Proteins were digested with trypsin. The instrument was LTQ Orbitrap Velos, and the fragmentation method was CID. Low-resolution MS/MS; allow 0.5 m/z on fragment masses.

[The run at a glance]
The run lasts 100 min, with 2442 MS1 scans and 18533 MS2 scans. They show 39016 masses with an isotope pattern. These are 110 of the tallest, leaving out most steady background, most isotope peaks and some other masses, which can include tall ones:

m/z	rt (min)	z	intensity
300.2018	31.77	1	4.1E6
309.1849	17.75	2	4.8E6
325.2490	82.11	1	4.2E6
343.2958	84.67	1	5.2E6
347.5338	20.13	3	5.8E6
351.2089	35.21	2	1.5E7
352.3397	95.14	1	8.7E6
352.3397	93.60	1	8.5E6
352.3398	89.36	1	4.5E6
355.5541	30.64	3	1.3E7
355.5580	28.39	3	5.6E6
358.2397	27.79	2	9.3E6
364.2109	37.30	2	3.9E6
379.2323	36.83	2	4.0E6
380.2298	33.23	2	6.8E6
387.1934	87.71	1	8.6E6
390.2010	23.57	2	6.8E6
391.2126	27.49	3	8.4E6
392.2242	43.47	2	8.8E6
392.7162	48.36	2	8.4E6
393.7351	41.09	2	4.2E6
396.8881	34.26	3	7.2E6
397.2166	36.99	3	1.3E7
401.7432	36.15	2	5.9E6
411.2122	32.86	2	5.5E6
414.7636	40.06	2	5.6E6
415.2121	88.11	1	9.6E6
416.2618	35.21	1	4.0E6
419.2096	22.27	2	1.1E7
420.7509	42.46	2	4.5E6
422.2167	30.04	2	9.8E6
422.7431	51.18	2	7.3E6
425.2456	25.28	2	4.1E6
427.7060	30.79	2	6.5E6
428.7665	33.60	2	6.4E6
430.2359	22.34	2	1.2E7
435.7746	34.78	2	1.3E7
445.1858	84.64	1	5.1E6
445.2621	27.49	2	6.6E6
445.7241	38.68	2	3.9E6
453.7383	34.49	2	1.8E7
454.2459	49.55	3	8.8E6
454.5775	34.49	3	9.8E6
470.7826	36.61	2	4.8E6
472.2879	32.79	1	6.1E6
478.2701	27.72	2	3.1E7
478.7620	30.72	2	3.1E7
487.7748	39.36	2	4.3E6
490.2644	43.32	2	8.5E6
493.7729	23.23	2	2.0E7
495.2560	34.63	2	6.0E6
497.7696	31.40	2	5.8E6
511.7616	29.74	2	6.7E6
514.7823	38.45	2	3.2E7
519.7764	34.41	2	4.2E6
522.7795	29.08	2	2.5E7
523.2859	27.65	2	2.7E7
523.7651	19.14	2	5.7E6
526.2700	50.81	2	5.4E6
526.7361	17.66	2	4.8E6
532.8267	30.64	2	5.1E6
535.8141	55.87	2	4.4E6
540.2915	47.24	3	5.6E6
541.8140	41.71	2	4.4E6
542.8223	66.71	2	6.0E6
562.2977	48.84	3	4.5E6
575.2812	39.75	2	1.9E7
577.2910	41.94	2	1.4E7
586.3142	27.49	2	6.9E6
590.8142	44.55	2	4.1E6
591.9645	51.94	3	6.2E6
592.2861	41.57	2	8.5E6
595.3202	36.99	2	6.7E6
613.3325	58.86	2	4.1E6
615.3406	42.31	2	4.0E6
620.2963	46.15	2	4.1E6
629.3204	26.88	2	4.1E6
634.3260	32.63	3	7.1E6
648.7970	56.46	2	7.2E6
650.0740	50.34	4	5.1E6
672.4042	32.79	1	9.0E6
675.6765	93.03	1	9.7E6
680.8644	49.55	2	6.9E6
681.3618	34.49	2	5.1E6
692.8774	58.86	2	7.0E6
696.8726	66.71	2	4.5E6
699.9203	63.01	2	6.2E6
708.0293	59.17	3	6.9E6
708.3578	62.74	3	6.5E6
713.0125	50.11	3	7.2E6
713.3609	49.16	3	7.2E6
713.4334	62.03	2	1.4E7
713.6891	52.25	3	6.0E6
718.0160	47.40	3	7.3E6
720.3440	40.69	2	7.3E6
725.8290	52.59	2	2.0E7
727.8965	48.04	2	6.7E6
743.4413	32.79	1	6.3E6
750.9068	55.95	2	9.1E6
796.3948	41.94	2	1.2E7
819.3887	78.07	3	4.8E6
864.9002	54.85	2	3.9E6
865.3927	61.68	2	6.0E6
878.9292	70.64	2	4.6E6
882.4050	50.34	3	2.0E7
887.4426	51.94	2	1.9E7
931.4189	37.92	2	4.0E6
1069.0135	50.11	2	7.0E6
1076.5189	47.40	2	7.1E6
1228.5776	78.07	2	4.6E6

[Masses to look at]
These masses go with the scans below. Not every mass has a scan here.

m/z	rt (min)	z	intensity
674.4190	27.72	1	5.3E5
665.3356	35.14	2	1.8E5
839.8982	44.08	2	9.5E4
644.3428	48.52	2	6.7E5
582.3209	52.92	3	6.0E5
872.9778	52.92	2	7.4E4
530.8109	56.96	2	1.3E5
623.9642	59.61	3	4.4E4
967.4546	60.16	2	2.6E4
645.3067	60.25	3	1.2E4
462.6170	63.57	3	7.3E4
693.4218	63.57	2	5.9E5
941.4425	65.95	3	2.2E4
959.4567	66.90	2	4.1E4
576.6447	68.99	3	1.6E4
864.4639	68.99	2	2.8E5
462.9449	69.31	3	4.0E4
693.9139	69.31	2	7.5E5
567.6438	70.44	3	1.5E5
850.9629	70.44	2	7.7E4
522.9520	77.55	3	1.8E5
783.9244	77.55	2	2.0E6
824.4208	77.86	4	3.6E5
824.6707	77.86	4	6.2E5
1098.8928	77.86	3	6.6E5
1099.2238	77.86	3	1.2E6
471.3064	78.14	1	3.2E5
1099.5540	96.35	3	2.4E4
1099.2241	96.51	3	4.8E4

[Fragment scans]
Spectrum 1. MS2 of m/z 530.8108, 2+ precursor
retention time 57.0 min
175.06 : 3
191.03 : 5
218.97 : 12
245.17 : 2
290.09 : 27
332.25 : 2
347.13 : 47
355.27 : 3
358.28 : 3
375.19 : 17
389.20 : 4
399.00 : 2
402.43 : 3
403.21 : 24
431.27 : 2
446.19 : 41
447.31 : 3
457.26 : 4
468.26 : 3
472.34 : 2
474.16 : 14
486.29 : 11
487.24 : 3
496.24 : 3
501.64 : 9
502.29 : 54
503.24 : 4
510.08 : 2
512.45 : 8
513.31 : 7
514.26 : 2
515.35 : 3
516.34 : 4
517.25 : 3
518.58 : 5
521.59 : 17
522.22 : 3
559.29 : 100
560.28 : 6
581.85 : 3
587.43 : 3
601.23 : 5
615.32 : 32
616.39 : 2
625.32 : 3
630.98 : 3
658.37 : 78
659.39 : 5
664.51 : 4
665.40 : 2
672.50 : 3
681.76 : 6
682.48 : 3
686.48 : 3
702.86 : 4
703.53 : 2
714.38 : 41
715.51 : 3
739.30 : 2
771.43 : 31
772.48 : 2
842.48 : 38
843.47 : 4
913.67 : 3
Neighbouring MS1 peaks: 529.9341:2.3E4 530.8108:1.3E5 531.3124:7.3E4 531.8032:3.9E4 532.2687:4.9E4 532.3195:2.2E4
Peak annotations: 175.06 y1 +R; 347.13 y3 +GD; 446.19 y4 +V; 559.29 y5 +I; 658.37 y6 +V; 771.43 y7 +L; 842.48 y8 +A; 457.26 y9^2 +A; 218.97 b2 +FA; 403.21 b4 +AL; 502.29 b5 +V; 615.32 b6 +I; 714.38 b7 +V; 191.03 a2; 375.19 a4; 290.09 y2 or b3; 521.59 precursor-18^2; 447.31 y4+i; 503.24 b5+i; 560.28 y5+i; 616.39 b6+i; 659.39 y6+i; 715.51 b7+i; 772.48 y7+i; 843.47 y8+i
Likeliest peptide: FAALVIVGDR
Posterior probability: 0.99

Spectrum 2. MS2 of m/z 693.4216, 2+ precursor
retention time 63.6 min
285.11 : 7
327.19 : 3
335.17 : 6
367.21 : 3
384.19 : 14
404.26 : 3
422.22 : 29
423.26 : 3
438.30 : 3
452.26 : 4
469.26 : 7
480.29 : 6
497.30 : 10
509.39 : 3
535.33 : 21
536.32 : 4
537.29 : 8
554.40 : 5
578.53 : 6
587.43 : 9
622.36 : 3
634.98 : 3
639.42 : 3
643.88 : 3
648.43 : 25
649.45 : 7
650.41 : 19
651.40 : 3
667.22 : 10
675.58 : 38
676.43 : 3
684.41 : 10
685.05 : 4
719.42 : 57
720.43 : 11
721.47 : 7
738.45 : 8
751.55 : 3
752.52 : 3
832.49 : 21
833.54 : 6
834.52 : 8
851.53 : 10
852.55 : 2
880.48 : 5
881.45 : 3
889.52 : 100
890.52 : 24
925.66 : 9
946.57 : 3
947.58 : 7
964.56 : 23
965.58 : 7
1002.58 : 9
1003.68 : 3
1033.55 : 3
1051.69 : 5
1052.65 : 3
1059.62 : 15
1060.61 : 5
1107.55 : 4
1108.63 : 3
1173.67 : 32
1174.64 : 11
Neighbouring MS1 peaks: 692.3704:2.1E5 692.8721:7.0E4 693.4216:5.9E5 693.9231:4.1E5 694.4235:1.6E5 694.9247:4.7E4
Peak annotations: 335.17 y3 +TSK; 422.22 y4 +S; 535.33 y5 +L; 648.43 y6 +I; 719.42 y7 +A; 832.49 y8 +I; 889.52 y9 +G; 1002.58 y10 +L; 1059.62 y11 +G; 1173.67 y12 +N; 587.43 y12^2; 643.88 y13^2 +I; 327.19 b3 +VIN; 384.19 b4 +G; 497.30 b5 +L; 554.40 b6 +G; 738.45 b8 +IA; 851.53 b9 +I; 964.56 b10 +L; 1051.69 b11 +S; 404.26 y4-18; 367.21 b4-17; 480.29 b5-17; 537.29 b6-17; 650.41 b7-17; 834.52 b9-17; 946.57 b10-18; 947.58 b10-17; 1033.55 b11-18; 469.26 a5; 639.42 a7; 684.41 precursor-18^2; 423.26 y4+i; 651.40 b7-17+i; 852.55 b9+i; 890.52 y9+i; 965.58 b10+i; 1003.68 y10+i; 1052.65 b11+i; 1060.61 y11+i; 1174.64 y12+i
Likeliest peptide: VINGLGIAILSTSK
Posterior probability: 0.99

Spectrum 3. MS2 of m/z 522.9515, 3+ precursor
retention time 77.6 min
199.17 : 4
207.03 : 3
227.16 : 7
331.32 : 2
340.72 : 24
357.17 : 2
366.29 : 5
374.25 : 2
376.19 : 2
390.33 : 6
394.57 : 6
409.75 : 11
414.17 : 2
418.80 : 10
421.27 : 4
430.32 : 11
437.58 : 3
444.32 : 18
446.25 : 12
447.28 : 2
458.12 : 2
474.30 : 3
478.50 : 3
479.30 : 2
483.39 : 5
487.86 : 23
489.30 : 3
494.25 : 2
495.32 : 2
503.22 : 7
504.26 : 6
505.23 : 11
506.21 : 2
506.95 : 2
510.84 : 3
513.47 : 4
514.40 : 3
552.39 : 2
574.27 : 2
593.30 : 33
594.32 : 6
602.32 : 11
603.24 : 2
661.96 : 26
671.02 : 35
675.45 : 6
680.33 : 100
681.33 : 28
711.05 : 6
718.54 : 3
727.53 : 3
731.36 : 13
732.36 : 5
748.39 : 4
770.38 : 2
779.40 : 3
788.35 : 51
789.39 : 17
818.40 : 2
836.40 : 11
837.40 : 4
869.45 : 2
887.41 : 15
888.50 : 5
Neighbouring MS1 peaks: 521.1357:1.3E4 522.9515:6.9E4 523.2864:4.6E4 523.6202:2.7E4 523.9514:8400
Peak annotations: 331.32 y3 +IAK; 446.25 y4 +D; 593.30 y5 +F; 680.33 y6 +S; 340.72 y6^2; 779.40 y7 +V; 390.33 y7^2; 836.40 y8 +G; 418.80 y8^2; 483.39 y9^2 +E; 671.02 y12^2 +FEV; 727.53 y13^2 +L; 227.16 b2 +IL; 374.25 b3 +F; 503.22 b4 +E; 602.32 b5 +V; 731.36 b6 +E; 788.35 b7 +G; 887.41 b8 +V; 444.32 b8^2; 487.86 b9^2 +S; 675.45 b12^2 +FDI; 409.75 y8-18^2; 661.96 y12-18^2; 770.38 b7-18; 199.17 a2; 447.28 y4+i; 594.32 y5+i; 603.24 b5+i; 681.33 y6+i; 732.36 b6+i; 789.39 b7+i; 837.40 y8+i; 888.50 b8+i
Likeliest peptide: ILFEVEGVSFDIAK
Posterior probability: 0.99

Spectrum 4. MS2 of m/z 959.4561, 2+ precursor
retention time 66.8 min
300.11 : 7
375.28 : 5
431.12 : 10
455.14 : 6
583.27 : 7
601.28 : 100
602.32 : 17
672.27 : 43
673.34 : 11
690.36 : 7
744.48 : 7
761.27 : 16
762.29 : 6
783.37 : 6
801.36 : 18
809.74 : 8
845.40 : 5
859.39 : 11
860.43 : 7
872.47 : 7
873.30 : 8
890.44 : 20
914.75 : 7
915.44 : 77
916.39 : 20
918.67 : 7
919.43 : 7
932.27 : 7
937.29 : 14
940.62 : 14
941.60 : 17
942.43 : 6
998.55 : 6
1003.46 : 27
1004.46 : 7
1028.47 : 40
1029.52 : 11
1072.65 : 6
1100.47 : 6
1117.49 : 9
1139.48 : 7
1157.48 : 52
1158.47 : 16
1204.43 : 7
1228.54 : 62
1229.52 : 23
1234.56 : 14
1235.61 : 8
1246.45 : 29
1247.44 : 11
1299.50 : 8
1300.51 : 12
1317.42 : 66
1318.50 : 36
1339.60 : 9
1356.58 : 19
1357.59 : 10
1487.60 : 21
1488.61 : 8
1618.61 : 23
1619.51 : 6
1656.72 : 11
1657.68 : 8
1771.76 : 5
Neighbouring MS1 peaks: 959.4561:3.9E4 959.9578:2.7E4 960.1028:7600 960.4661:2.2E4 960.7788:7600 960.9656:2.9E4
Peak annotations: 375.28 y3 +IDK; 601.28 y5 +PE; 672.27 y6 +A; 801.36 y7 +E; 915.44 y8 +N; 1028.47 y9 +I; 1157.48 y10 +E; 1228.54 y11 +A; 1356.58 y12 +Q; 1487.60 y13 +M; 744.48 y13^2; 1618.61 y14 +M; 809.74 y14^2; 300.11 b2 +IW; 431.12 b3 +M; 690.36 b5 +MQ; 761.27 b6 +A; 890.44 b7 +E; 1003.46 b8 +I; 1117.49 b9 +N; 1246.45 b10 +E; 1317.42 b11 +A; 1656.72 b14 +PEI; 1771.76 b15 +D; 583.27 y5-18; 783.37 y7-18; 1139.48 y10-18; 1339.60 y12-17; 873.30 b7-17; 1100.47 b9-17; 1299.50 b11-18; 1300.51 b11-17; 602.32 y5+i; 673.34 y6+i; 762.29 b6+i; 916.39 y8+i; 1004.46 b8+i; 1029.52 y9+i; 1158.47 y10+i; 1229.52 y11+i; 1247.44 b10+i; 1318.50 b11+i; 1357.59 y12+i; 1488.61 y13+i; 1619.51 y14+i; 1657.68 b14+i
Likeliest peptide: IWMMQAEINEAPEIDK
Posterior probability: 0.99

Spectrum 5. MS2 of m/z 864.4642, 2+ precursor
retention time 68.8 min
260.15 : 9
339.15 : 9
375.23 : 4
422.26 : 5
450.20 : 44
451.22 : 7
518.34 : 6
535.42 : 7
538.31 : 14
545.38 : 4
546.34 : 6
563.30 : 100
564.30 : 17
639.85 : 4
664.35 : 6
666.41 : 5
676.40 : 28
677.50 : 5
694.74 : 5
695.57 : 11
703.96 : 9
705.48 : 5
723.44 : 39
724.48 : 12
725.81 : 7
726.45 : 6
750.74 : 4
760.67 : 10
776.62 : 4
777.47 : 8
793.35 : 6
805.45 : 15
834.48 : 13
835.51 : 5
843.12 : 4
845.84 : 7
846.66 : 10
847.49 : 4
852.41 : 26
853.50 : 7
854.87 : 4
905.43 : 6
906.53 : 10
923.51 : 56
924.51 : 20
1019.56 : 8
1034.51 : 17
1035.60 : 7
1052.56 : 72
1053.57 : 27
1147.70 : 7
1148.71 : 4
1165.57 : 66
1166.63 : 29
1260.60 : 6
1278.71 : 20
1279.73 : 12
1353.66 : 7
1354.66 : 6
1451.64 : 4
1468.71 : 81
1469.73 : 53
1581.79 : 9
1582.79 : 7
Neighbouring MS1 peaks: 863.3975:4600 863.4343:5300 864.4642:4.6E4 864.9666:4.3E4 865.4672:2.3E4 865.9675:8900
Peak annotations: 260.15 y2 +IK; 375.23 y3 +D; 538.31 y4 +Y; 666.41 y5 +K; 723.44 y6 +G; 852.41 y7 +E; 923.51 y8 +A; 1052.56 y9 +E; 1165.57 y10 +L; 1278.71 y11 +L; 639.85 y11^2; 703.96 y12^2 +Q; 760.67 y13^2 +L; 450.20 b4; 563.30 b5 +L; 676.40 b6 +L; 805.45 b7 +E; 1353.66 b12; 1468.71 b13 +D; 1581.79 b14 +I; 705.48 y6-18; 834.48 y7-18; 905.43 y8-18; 906.53 y8-17; 1147.70 y10-18; 1260.60 y11-18; 545.38 b5-18; 546.34 b5-17; 1451.64 b13-17; 422.26 a4; 535.42 a5; 777.47 a7; 1034.51 y9-18 or a10; 451.22 b4+i; 564.30 b5+i; 677.50 b6+i; 724.48 y6+i; 853.50 y7+i; 924.51 y8+i; 1053.57 y9+i; 1148.71 y10-18+i; 1166.63 y10+i; 1279.73 y11+i; 1354.66 b12+i; 1469.73 b13+i; 1582.79 b14+i
Likeliest peptide: [Gln->pyro-Glu]-QPLQLLEAEGKYDIK
Posterior probability: 0.99

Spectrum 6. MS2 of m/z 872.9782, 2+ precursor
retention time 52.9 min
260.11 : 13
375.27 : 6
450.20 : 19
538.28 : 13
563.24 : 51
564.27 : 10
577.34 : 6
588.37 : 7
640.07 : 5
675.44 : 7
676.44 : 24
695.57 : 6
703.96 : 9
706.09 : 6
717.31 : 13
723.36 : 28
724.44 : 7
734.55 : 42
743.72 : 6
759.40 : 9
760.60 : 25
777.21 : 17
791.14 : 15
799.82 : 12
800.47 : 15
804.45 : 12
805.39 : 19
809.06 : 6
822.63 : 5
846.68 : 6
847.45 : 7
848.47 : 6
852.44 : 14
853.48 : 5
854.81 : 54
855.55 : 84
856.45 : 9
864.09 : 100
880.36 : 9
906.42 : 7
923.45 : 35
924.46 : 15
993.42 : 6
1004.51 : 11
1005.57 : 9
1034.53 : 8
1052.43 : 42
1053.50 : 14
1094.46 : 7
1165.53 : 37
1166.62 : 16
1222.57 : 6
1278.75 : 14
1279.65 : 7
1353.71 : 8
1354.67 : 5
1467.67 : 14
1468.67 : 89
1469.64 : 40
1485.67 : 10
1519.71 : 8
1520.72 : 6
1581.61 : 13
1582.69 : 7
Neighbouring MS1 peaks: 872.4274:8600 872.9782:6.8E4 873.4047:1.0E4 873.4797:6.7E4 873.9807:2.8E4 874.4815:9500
Relative to scan 5, this peptide measures about 17.03 Da heavier. Recurring here: that scan's y7, y8, y9, y10, y11, y11^2, y12^2 and y13^2. Shifted by that mass: scan 5's b7 to 822.63, b13 to 1485.67.
Peak annotations: 260.11 y2 +IK; 375.27 y3 +D; 538.28 y4 +Y; 723.36 y6 +GK; 852.44 y7 +E; 923.45 y8 +A; 1052.43 y9 +E; 1165.53 y10 +L; 1278.75 y11 +L; 640.07 y11^2; 703.96 y12^2 +Q; 1519.71 y13 +L; 760.60 y13^2; 809.06 y14^2 +P; 822.63 b7; 1485.67 b13; 906.42 y8-17; 1034.53 y9-18; 450.20 b4-17; 563.24 b5-17; 675.44 b6-18; 676.44 b6-17; 804.45 b7-18; 805.39 b7-17; 1004.51 b9-18; 1353.71 b12-17; 1467.67 b13-18; 1468.67 b13-17; 799.82 b14^2 or y14-18^2; 864.09 precursor-18^2; 564.27 b5-17+i; 724.44 y6+i; 853.48 y7+i; 924.46 y8+i; 1053.50 y9+i; 1166.62 y10+i; 1279.65 y11+i; 1354.67 b12-17+i; 1469.64 b13-17+i; 1520.72 y13+i
Likeliest peptide: QPLQLLEAEGKYDIK
Posterior probability: 0.99

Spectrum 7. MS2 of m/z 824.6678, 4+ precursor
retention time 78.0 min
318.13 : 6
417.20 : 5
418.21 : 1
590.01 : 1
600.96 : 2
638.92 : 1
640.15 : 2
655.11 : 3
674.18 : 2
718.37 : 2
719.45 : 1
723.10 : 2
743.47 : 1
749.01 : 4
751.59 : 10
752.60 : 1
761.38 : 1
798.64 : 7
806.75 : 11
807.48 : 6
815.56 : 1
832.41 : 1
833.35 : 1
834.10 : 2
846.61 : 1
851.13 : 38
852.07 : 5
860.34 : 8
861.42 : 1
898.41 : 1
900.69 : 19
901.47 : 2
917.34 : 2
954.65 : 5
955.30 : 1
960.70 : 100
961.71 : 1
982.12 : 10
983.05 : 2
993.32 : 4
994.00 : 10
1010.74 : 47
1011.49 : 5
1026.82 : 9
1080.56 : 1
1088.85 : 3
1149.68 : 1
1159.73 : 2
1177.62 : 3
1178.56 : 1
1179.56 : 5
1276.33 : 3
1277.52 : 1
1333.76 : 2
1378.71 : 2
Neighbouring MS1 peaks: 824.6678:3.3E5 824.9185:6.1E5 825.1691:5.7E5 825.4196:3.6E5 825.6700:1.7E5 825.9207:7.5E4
Peak annotations: 751.59 y14^2; 851.13 y16^2 +AQ; 900.69 y17^2 +V; 600.96 y17^3; 655.11 y18^3 +Y; 1010.74 y19^2 +G; 1088.85 y21^2 +GV; 860.34 y25^3; 960.70 y28^3 +PGF; 1026.82 y30^3 +VV; 318.13 b3 +AFV; 417.20 b4 +V; 1177.62 b12; 1276.33 b13 +V; 749.01 b15^2 +GY; 798.64 b16^2 +V; 982.12 y18^2 or b20-18^2; 418.21 b4+i; 1178.56 b12+i; 1277.52 b13+i
Likeliest peptide: AFVVPGFTDADGVGYVAQGEGVLTVIEN[Deamidated]GEKR
Posterior probability: 0.80
Other possibilities: other, 0.20

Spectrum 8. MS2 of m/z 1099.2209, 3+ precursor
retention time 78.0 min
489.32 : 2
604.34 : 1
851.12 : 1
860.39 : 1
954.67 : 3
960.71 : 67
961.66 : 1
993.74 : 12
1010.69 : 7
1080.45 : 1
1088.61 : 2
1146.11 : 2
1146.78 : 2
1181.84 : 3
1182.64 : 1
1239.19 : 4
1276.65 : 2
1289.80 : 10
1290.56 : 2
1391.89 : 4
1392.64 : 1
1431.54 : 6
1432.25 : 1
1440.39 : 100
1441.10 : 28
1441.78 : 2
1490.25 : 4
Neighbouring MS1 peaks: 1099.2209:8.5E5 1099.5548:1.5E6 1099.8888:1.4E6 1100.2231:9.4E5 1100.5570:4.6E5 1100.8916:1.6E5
Peak annotations: 489.32 y4; 1181.84 y23^2; 1239.19 y24^2 +D; 1289.80 y25^2 +T; 1391.89 y27^2 +GF; 1440.39 y28^2 +P; 960.71 y28^3; 993.74 y29^3 +V; 1276.65 b13; 954.67 y28-18^3
Likeliest peptide: AFVVPGFTDADGVGYVAQGEGVLTVIEN[Deamidated]GEKR
Posterior probability: 0.85
Other possibilities: other, 0.15

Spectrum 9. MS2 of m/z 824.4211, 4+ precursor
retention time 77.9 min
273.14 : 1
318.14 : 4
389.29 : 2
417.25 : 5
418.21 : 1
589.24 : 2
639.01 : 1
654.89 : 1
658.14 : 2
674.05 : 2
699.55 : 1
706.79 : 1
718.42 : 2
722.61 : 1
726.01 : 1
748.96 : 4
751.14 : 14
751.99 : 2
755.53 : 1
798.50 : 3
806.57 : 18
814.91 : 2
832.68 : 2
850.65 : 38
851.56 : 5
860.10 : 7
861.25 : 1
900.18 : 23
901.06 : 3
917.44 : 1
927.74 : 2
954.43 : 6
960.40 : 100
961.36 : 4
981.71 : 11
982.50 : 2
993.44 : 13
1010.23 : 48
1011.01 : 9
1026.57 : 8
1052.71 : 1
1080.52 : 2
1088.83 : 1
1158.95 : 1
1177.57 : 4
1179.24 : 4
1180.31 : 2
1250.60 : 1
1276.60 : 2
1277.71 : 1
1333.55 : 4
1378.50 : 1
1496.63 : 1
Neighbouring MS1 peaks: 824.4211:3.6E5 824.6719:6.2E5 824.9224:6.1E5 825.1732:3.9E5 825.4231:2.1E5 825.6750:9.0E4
Compared with scan 8, the neutral mass is about 0.99 Da lighter. Shared peaks include that scan's b13, y28^3 and y29^3.
Peak annotations: 658.14 y12^2; 751.14 y14^2 +GE; 814.91 y15^2 +Q; 850.65 y16^2 +A; 900.18 y17^2 +V; 981.71 y18^2 +Y; 1010.23 y19^2 +G; 860.10 y25^3; 960.40 y28^3 +PGF; 993.44 y29^3 +V; 1026.57 y30^3 +V; 318.14 b3 +AFV; 417.25 b4 +V; 718.42 b7 +PGF; 1177.57 b12; 1276.60 b13 +V; 1333.55 b14 +G; 748.96 b15^2 +Y; 798.50 b16^2 +V; 418.21 b4+i; 1277.71 b13+i
Likeliest peptide: AFVVPGFTDADGVGYVAQGEGVLTVIENGEKR
Posterior probability: 0.99

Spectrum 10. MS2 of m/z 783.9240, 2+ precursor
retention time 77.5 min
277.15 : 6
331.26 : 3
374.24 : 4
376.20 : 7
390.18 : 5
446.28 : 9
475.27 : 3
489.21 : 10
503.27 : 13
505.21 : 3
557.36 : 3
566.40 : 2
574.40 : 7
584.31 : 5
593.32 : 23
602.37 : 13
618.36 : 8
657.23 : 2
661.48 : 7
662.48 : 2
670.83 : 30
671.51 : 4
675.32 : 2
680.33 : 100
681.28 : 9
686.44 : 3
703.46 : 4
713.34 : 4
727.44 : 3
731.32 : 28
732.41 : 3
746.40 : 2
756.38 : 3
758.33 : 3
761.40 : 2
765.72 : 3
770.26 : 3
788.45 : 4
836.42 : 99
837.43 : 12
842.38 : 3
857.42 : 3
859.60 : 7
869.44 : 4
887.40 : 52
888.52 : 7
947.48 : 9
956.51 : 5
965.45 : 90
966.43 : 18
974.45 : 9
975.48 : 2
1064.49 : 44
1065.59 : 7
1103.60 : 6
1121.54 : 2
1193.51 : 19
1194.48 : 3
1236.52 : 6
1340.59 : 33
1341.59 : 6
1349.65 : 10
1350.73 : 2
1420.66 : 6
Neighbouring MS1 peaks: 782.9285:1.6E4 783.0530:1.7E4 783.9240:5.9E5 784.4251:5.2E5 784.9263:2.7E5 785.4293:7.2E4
The same neutral mass as scan 3, in a different charge state and at about the same time. Shared peaks include scan 3's y3, y4, y5, y6, y7^2, y8, y12^2 and y13^2.
Peak annotations: 331.26 y3 +IAK; 446.28 y4 +D; 593.32 y5 +F; 680.33 y6 +S; 390.18 y7^2 +V; 836.42 y8 +G; 965.45 y9 +E; 1064.49 y10 +V; 1193.51 y11 +E; 1340.59 y12 +F; 670.83 y12^2; 727.44 y13^2 +L; 374.24 b3 +ILF; 503.27 b4 +E; 602.37 b5 +V; 731.32 b6 +E; 788.45 b7 +G; 887.40 b8 +V; 974.45 b9 +S; 1121.54 b10 +F; 1236.52 b11 +D; 1349.65 b12 +I; 1420.66 b13 +A; 761.40 y7-18; 947.48 y9-18; 584.31 b5-18; 713.34 b6-18; 869.44 b8-18; 956.51 b9-18; 1103.60 b10-18; 475.27 a4; 574.40 a5; 703.46 a6; 681.28 y6+i; 732.41 b6+i; 837.43 y8+i; 888.52 b8+i; 966.43 y9+i; 975.48 b9+i; 1065.59 y10+i; 1194.48 y11+i; 1341.59 y12+i; 1350.73 b12+i
Likeliest peptide: ILFEVEGVSFDIAK
Posterior probability: 0.99

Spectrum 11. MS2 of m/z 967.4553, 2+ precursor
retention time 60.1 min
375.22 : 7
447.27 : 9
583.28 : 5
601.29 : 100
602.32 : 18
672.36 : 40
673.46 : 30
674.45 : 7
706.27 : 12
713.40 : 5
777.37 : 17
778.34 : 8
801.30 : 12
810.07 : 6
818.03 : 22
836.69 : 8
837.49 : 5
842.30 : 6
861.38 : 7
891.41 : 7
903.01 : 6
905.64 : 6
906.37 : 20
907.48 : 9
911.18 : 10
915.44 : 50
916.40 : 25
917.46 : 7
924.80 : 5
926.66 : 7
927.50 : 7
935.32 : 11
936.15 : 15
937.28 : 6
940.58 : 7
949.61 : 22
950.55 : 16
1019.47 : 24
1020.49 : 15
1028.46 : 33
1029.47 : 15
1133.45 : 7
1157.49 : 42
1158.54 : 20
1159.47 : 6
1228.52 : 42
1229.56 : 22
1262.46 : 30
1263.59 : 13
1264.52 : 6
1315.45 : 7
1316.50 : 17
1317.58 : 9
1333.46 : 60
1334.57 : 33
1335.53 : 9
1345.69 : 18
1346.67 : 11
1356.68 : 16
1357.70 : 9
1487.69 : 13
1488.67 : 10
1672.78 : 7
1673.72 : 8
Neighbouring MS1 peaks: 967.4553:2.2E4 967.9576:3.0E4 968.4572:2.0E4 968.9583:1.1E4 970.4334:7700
Relative to scan 4, this peptide measures about 16.00 Da heavier. The peaks in common include that scan's y6, y7, y8, y9, y10, y11, y12 and y13. Moved by the same mass: that scan's b3 to 447.27, b5 to 706.27, b6 to 777.37, b7 to 906.37, b8 to 1019.47.
Peak annotations: 375.22 y3 +IDK; 601.29 y5 +PE; 672.36 y6 +A; 801.30 y7 +E; 915.44 y8 +N; 1028.46 y9 +I; 1157.49 y10 +E; 1228.52 y11 +A; 1356.68 y12 +Q; 1487.69 y13 +M; 818.03 y14^2 +M[Oxidation]; 911.18 y15^2 +W; 447.27 b3 +IWM[Oxidation]; 706.27 b5 +MQ; 777.37 b6 +A; 906.37 b7 +E; 1019.47 b8 +I; 1133.45 b9 +N; 1262.46 b10 +E; 1333.46 b11 +A; 1672.78 b14 +PEI; 583.28 y5-18; 1315.45 b11-18; 1316.50 b11-17; 602.32 y5+i; 778.34 b6+i; 907.48 b7+i; 916.40 y8+i; 1020.49 b8+i; 1029.47 y9+i; 1158.54 y10+i; 1229.56 y11+i; 1263.59 b10+i; 1317.58 b11-17+i; 1334.57 b11+i; 1357.70 y12+i; 1488.67 y13+i
Likeliest peptide: IWM[Oxidation]MQAEINEAPEIDK
Posterior probability: 0.98

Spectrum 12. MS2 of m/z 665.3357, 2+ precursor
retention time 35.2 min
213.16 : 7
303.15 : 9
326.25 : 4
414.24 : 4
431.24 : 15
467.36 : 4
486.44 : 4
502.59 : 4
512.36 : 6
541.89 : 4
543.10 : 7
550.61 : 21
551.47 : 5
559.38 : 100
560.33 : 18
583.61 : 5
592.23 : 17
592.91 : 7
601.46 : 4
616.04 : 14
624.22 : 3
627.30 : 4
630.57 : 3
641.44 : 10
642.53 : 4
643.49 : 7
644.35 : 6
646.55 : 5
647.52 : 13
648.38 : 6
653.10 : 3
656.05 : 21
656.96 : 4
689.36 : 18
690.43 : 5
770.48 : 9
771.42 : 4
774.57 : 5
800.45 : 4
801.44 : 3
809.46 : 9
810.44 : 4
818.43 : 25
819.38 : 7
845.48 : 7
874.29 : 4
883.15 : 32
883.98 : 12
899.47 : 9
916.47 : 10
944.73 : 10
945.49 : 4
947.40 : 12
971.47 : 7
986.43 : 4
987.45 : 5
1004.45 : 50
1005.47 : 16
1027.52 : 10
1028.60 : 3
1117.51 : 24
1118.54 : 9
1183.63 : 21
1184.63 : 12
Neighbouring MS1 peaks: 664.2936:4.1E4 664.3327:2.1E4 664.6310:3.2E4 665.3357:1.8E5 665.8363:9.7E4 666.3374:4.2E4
Peak annotations: 303.15 y2 +RQ; 431.24 y3 +Q; 560.33 y4 +E; 689.36 y5 +E; 818.43 y6 +E; 947.40 y7 +E; 1004.45 y8 +G; 1117.51 y9 +L; 559.38 y9^2; 616.04 y10^2 +L; 213.16 b2 +VL; 326.25 b3 +L; 512.36 b5 +GE; 641.44 b6 +E; 770.48 b7 +E; 899.47 b8 +E; 1027.52 b9 +Q; 1183.63 b10 +R; 414.24 y3-17; 800.45 y6-18; 986.43 y8-18; 987.45 y8-17; 642.53 b6+i; 690.43 y5+i; 771.42 b7+i; 819.38 y6+i; 1005.47 y8+i; 1028.60 b9+i; 1118.54 y9+i; 1184.63 b10+i
Likeliest peptide: VLLGEEEEQRQ
Posterior probability: 0.99

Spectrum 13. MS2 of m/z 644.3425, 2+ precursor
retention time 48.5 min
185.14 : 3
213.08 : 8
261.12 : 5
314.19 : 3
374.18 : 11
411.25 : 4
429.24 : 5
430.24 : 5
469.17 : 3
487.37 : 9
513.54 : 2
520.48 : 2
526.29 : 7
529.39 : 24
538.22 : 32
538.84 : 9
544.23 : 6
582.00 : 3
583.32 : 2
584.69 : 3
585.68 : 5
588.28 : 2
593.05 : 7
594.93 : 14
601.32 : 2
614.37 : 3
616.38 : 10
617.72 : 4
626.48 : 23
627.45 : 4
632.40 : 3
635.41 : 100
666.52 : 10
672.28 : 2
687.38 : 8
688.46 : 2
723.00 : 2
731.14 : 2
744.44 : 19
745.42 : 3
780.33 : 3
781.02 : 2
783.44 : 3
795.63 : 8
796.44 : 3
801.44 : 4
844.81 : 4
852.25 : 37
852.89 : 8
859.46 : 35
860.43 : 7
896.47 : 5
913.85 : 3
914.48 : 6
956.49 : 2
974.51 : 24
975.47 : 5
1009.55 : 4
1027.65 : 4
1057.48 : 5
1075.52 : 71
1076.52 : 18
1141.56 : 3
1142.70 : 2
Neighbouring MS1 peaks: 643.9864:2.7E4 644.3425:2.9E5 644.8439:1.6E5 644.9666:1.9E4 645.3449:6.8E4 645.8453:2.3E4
Peak annotations: 261.12 y2 +NK; 374.18 y3 +L; 487.37 y4 +I; 616.38 y5 +E; 687.38 y6 +A; 744.44 y7 +G; 859.46 y8 +N[Deamidated]; 430.24 y8^2; 974.51 y9 +D; 1075.52 y10 +T; 538.22 y10^2; 594.93 y11^2 +L; 213.08 b2 +VL; 314.19 b3 +T; 429.24 b4 +D; 544.23 b5 +N[Deamidated]; 601.32 b6 +G; 672.28 b7 +A; 801.44 b8 +E; 914.48 b9 +I; 1027.65 b10 +L; 1141.56 b11 +N; 956.49 y9-18; 1057.48 y10-18; 529.39 y10-18^2; 411.25 b4-18; 526.29 b5-18; 583.32 b6-18; 783.44 b8-18; 896.47 b9-18; 1009.55 b10-18; 185.14 a2; 635.41 precursor-18^2; 688.46 y6+i; 745.42 y7+i; 860.43 y8+i; 975.47 y9+i; 1076.52 y10+i; 1142.70 b11+i
Likeliest peptide: VLTDN[Deamidated]GAEILNK
Posterior probability: 0.99

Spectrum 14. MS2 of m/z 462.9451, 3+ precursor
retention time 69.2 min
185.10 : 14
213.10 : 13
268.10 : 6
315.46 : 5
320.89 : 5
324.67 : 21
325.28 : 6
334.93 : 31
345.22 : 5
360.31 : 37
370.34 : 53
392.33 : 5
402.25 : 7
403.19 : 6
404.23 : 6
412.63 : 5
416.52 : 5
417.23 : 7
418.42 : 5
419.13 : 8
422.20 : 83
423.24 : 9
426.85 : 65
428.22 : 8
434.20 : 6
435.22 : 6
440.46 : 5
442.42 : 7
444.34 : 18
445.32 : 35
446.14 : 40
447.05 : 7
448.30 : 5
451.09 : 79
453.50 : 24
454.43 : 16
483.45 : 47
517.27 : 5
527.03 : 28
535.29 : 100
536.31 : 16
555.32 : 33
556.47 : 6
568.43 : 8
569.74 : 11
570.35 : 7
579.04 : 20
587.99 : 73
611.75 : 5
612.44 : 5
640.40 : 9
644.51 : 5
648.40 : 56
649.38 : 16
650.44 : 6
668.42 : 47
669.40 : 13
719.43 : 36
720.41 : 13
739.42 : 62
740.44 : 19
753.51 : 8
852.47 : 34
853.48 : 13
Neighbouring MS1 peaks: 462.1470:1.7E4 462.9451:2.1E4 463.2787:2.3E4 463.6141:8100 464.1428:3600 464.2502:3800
Relative to scan 2, this peptide measures about 0.98 Da heavier. The peaks in common include scan 2's y4, y5, y6 and y7.
Peak annotations: 422.20 y4; 535.29 y5 +L; 268.10 y5^2; 648.40 y6 +I; 324.67 y6^2; 719.43 y7 +A; 360.31 y7^2; 445.32 y9^2 +GI; 587.99 y12^2 +N[Deamidated]GL; 644.51 y13^2 +I; 213.10 b2 +VI; 555.32 b6; 668.42 b7 +I; 334.93 b7^2; 739.42 b8 +A; 370.34 b8^2; 852.47 b9 +I; 426.85 b9^2; 483.45 b10^2 +L; 527.03 b11^2 +S; 404.23 y4-18; 517.27 y5-18; 579.04 y12-18^2; 568.43 b12-18^2; 185.10 a2; 423.24 y4+i; 536.31 y5+i; 556.47 b6+i; 649.38 y6+i; 669.40 b7+i; 720.41 y7+i; 740.44 b8+i; 853.48 b9+i
Likeliest peptide: VIN[Deamidated]GLGIAILSTSK
Posterior probability: 0.95

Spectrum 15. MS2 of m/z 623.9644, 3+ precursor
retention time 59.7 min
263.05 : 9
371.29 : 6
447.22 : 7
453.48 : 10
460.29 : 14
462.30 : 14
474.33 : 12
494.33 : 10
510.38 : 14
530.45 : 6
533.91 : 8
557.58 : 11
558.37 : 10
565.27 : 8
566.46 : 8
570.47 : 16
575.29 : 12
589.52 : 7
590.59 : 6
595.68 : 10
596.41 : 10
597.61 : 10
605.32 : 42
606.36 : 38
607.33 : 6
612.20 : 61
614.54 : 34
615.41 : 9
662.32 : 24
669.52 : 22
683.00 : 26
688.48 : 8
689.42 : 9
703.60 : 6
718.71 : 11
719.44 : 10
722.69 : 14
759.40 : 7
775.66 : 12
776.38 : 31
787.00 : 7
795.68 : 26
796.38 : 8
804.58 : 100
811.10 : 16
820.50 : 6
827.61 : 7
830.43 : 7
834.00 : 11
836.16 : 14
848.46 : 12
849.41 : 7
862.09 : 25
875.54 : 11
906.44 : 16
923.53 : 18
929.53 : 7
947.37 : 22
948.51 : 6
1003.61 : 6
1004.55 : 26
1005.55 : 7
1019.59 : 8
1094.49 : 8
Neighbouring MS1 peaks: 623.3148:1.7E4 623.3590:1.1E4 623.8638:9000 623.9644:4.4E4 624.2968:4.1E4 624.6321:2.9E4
Peak annotations: 447.22 y4; 575.29 y5 +Q; 662.32 y6 +S; 776.38 y7 +N; 923.53 y8 +F; 462.30 y8^2; 683.00 y12^2; 804.58 y14^2 +GW; 862.09 y15^2 +D; 263.05 b2 +FD; 848.46 b7; 947.37 b8 +V; 474.33 b8^2; 1094.49 b9 +F; 834.00 b14^2; 759.40 y7-17; 906.44 y8-17; 830.43 b7-18; 929.53 b8-18; 820.50 a7; 849.41 b7+i; 948.51 b8+i
Likeliest peptide: FDGWDKVVFNSQQDGK
Posterior probability: 0.99

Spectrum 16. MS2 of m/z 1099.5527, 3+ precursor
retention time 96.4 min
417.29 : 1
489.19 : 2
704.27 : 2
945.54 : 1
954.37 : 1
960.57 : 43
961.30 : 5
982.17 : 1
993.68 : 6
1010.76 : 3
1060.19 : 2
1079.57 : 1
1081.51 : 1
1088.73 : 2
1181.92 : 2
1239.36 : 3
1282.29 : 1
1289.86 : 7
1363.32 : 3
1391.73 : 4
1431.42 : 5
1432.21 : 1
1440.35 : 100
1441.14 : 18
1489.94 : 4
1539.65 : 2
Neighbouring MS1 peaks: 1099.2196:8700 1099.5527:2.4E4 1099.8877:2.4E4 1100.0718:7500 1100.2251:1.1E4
Peak annotations: 489.19 y4; 945.54 y8; 1181.92 y23^2; 1239.36 y24^2 +D; 1289.86 y25^2 +T; 1363.32 y26^2 +F; 1391.73 y27^2 +G; 1440.35 y28^2 +P; 960.57 y28^3; 1489.94 y29^2 +V; 993.68 y29^3; 417.29 b4; 1431.42 y28-18^2
Likeliest peptide: AFVVPGFTDADGVGYVAQGEGVLTVIEN[Deamidated]GEKR as its M+1 isotope
Posterior probability: 0.90

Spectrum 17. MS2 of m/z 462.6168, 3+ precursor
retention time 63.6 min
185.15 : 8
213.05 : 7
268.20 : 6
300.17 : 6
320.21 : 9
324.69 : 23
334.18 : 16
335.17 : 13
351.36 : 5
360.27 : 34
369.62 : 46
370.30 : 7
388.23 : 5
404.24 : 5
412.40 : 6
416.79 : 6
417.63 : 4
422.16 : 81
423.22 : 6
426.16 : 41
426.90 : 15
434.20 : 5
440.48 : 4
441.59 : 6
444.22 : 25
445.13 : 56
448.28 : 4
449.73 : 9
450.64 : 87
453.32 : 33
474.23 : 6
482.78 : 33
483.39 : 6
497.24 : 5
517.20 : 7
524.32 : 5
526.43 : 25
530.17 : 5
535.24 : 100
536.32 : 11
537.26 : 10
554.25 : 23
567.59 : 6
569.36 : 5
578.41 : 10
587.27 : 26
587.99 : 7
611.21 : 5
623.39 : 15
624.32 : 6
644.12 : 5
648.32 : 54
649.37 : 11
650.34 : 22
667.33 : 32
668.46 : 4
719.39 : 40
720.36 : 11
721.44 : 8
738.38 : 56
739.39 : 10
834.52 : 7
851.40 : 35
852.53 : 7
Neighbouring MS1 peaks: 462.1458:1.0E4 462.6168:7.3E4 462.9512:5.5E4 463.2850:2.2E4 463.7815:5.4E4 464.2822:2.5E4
Same neutral mass as scan 2, at another charge and at about the same time. The peaks in common include scan 2's b8, b9, y3, y4, y5, y6, y7 and y12^2.
Peak annotations: 335.17 y3 +TSK; 422.16 y4 +S; 535.24 y5 +L; 268.20 y5^2; 648.32 y6 +I; 324.69 y6^2; 719.39 y7 +A; 360.27 y7^2; 416.79 y8^2 +I; 445.13 y9^2 +G; 530.17 y11^2 +GL; 587.27 y12^2 +N; 213.05 b2 +VI; 497.24 b5 +NGL; 554.25 b6 +G; 667.33 b7 +I; 334.18 b7^2; 738.38 b8 +A; 369.62 b8^2; 851.40 b9 +I; 426.16 b9^2; 482.78 b10^2 +L; 526.43 b11^2 +S; 404.24 y4-18; 578.41 y12-18^2; 650.34 b7-17; 185.15 a2; 423.22 y4+i; 536.32 y5+i; 668.46 b7+i; 720.36 y7+i; 739.39 b8+i; 852.53 b9+i
Likeliest peptide: VINGLGIAILSTSK
Posterior probability: 0.99

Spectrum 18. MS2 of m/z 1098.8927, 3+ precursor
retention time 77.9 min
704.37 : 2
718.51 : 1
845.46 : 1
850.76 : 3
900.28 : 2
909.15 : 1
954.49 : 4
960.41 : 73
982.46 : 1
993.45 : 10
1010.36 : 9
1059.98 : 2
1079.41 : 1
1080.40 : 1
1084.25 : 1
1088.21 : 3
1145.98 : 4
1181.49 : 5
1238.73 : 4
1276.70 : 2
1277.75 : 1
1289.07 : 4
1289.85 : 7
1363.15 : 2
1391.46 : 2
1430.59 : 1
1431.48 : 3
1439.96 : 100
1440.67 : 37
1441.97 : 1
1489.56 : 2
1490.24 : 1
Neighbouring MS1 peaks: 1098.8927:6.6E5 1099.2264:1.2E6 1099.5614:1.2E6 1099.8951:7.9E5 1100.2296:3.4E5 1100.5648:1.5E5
The same neutral mass as scan 9, at another charge and at about the same time. The peaks in common include scan 9's b13, y16^2, y19^2, y28^3 and y29^3.
Peak annotations: 850.76 y16^2; 1010.36 y19^2 +GYV; 1088.21 y21^2 +GV; 1145.98 y22^2 +D; 1181.49 y23^2 +A; 1238.73 y24^2 +D; 1289.07 y25^2 +T; 1391.46 y27^2 +GF; 1439.96 y28^2 +P; 960.41 y28^3; 1489.56 y29^2 +V; 993.45 y29^3; 1276.70 b13; 1277.75 b13+i
Likeliest peptide: AFVVPGFTDADGVGYVAQGEGVLTVIENGEKR
Posterior probability: 0.90

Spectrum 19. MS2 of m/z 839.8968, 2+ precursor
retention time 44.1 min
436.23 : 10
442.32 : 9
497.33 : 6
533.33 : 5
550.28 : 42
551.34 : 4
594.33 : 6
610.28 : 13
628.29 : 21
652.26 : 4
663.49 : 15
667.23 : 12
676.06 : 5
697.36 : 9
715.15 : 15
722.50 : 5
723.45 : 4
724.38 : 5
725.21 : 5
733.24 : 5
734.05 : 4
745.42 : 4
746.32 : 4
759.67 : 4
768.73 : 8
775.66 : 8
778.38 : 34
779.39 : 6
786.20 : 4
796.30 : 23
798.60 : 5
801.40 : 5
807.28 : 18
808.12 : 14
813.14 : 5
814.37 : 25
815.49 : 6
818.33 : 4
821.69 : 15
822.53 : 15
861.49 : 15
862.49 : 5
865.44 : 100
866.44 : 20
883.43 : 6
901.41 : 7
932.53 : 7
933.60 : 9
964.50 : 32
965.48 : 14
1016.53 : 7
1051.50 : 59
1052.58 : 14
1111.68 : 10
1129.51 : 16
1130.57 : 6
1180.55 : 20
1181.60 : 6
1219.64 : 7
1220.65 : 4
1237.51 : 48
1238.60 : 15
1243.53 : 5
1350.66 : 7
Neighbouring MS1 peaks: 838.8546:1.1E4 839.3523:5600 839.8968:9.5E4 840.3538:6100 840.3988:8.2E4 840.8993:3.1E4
Peak annotations: 436.23 y4; 550.28 y5 +N; 663.49 y6 +I; 778.38 y7 +D; 865.44 y8 +S; 964.50 y9 +V; 1051.50 y10 +S; 1180.55 y11 +E; 1237.51 y12 +G; 1350.66 y13 +L; 442.32 b5; 628.29 b7 +GE; 814.37 b9 +SV; 901.41 b10 +S; 1016.53 b11 +D; 1129.51 b12 +I; 1243.53 b13 +N; 533.33 y5-17; 1219.64 y12-18; 610.28 b7-18; 697.36 b8-18; 796.30 b9-18; 883.43 b10-18; 551.34 y5+i; 779.39 y7+i; 815.49 b9+i; 866.44 y8+i; 965.48 y9+i; 1052.58 y10+i; 1130.57 b12+i; 1181.60 y11+i; 1220.65 y12-18+i; 1238.60 y12+i
Likeliest peptide: AAADLGESVSDINSSSR
Posterior probability: 0.99

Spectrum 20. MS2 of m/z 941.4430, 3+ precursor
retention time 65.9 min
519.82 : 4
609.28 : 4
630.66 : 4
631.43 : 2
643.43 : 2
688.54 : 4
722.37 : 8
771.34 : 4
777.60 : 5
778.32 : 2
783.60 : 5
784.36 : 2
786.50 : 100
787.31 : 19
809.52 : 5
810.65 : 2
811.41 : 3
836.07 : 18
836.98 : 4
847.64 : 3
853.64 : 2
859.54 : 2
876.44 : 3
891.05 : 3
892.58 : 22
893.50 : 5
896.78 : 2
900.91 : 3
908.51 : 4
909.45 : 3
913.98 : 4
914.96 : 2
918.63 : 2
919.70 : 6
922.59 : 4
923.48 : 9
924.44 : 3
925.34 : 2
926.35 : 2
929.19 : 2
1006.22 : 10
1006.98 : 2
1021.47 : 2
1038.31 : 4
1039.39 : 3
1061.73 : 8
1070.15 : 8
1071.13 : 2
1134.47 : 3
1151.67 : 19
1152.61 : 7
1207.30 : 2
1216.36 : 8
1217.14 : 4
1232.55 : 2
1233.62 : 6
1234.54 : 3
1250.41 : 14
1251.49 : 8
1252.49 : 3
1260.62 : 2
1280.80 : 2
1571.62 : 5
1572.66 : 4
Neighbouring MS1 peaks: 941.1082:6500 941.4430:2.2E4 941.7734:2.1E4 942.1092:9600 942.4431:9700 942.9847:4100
Peak annotations: 643.43 y5; 859.54 y7 +SE; 1260.62 y11; 1571.62 y14 +PVD; 786.50 y14^2; 836.07 y15^2 +V; 892.58 y16^2 +L; 1006.22 y18^2 +NI; 1070.15 y19^2 +Q; 1151.67 y20^2 +Y; 1038.31 b8; 1250.41 b10 +LV; 1134.47 b9-17; 1232.55 b10-18; 1039.39 b8+i; 1251.49 b10+i; 1572.66 y14+i
Likeliest peptide: M[Oxidation]DQEYQNILVPVDGSQESEFALHR as its M+1 isotope
Posterior probability: 0.95

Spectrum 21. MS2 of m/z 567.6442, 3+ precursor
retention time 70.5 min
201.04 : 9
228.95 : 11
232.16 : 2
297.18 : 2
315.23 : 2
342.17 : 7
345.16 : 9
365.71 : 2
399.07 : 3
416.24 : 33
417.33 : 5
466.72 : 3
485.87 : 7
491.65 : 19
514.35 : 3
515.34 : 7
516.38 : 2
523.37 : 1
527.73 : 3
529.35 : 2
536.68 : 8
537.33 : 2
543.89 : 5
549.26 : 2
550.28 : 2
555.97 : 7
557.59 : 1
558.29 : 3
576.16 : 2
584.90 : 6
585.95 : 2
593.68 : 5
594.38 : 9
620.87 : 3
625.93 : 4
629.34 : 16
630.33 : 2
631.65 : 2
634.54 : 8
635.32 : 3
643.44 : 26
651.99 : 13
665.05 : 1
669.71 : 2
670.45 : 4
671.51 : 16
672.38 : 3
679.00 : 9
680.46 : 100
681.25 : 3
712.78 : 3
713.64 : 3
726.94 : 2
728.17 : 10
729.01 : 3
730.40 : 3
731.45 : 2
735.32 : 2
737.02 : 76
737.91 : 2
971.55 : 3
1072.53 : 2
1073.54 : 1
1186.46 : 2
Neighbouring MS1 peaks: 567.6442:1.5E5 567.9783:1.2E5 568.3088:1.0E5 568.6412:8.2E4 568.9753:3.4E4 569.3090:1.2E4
Peak annotations: 232.16 y2 +GR; 345.16 y3 +L; 416.24 y4 +A; 515.34 y5 +V; 629.34 y6 +N; 543.89 y10^2; 594.38 y11^2 +T; 651.99 y12^2 +D; 680.46 y13^2 +G; 737.02 y14^2 +L; 491.65 y14^3; 228.95 b2 +DL; 342.17 b3 +L; 514.35 b5 +GD; 1072.53 b10; 536.68 b10^2; 593.68 b11^2 +N; 643.44 b12^2 +V; 679.00 b13^2 +A; 735.32 b14^2 +L; 671.51 y13-18^2; 527.73 b10-18^2; 634.54 b12-18^2; 201.04 a2; 417.33 y4+i; 516.38 y5+i; 630.33 y6+i; 1073.54 b10+i
Likeliest peptide: DLLGDTDKLTNVALGR
Posterior probability: 0.99

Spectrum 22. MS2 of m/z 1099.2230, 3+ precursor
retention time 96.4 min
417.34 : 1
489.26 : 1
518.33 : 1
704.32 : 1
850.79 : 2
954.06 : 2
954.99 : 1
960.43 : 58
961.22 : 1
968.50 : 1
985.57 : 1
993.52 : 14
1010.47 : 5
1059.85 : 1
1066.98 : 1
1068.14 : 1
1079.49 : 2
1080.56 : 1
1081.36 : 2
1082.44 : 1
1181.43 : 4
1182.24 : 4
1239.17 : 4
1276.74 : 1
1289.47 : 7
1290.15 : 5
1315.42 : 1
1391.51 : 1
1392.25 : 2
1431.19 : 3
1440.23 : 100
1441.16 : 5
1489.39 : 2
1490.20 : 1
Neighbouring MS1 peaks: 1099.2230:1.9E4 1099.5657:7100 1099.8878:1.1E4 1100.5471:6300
Peak annotations: 1181.43 y23^2; 1239.17 y24^2 +D; 1289.47 y25^2 +T; 1440.23 y28^2 +PGF; 960.43 y28^3; 993.52 y29^3 +V; 1431.19 y28-18^2
Likeliest peptide: AFVVPGFTDADGVGYVAQGEGVLTVIEN[Deamidated]GEKR
Posterior probability: 0.40
Other possibilities: other, 0.60

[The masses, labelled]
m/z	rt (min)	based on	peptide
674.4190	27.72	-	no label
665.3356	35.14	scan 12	VLLGEEEEQRQ
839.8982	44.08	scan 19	AAADLGESVSDINSSSR
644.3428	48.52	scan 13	VLTDN[Deamidated]GAEILNK
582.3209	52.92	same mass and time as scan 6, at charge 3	QPLQLLEAEGKYDIK
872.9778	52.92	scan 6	QPLQLLEAEGKYDIK
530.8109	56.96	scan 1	FAALVIVGDR
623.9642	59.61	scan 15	FDGWDKVVFNSQQDGK
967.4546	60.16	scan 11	IWM[Oxidation]MQAEINEAPEIDK
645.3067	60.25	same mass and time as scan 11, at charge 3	IWM[Oxidation]MQAEINEAPEIDK
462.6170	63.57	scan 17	VINGLGIAILSTSK
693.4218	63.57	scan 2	VINGLGIAILSTSK
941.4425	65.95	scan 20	M[Oxidation]DQEYQNILVPVDGSQESEFALHR as its M+1 isotope
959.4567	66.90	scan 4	IWMMQAEINEAPEIDK
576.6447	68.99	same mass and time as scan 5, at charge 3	[Gln->pyro-Glu]-QPLQLLEAEGKYDIK
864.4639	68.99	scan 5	[Gln->pyro-Glu]-QPLQLLEAEGKYDIK
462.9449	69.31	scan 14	VIN[Deamidated]GLGIAILSTSK
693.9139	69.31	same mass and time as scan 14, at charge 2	VIN[Deamidated]GLGIAILSTSK
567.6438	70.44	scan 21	DLLGDTDKLTNVALGR
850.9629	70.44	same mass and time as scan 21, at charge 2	DLLGDTDKLTNVALGR
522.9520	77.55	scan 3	ILFEVEGVSFDIAK
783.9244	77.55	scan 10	ILFEVEGVSFDIAK
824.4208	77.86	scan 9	AFVVPGFTDADGVGYVAQGEGVLTVIENGEKR
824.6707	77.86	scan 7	AFVVPGFTDADGVGYVAQGEGVLTVIEN[Deamidated]GEKR (uncertain)
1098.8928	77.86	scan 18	AFVVPGFTDADGVGYVAQGEGVLTVIENGEKR
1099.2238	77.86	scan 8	AFVVPGFTDADGVGYVAQGEGVLTVIEN[Deamidated]GEKR
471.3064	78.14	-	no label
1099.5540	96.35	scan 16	AFVVPGFTDADGVGYVAQGEGVLTVIEN[Deamidated]GEKR as its M+1 isotope
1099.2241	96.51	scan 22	AFVVPGFTDADGVGYVAQGEGVLTVIEN[Deamidated]GEKR (only a guess)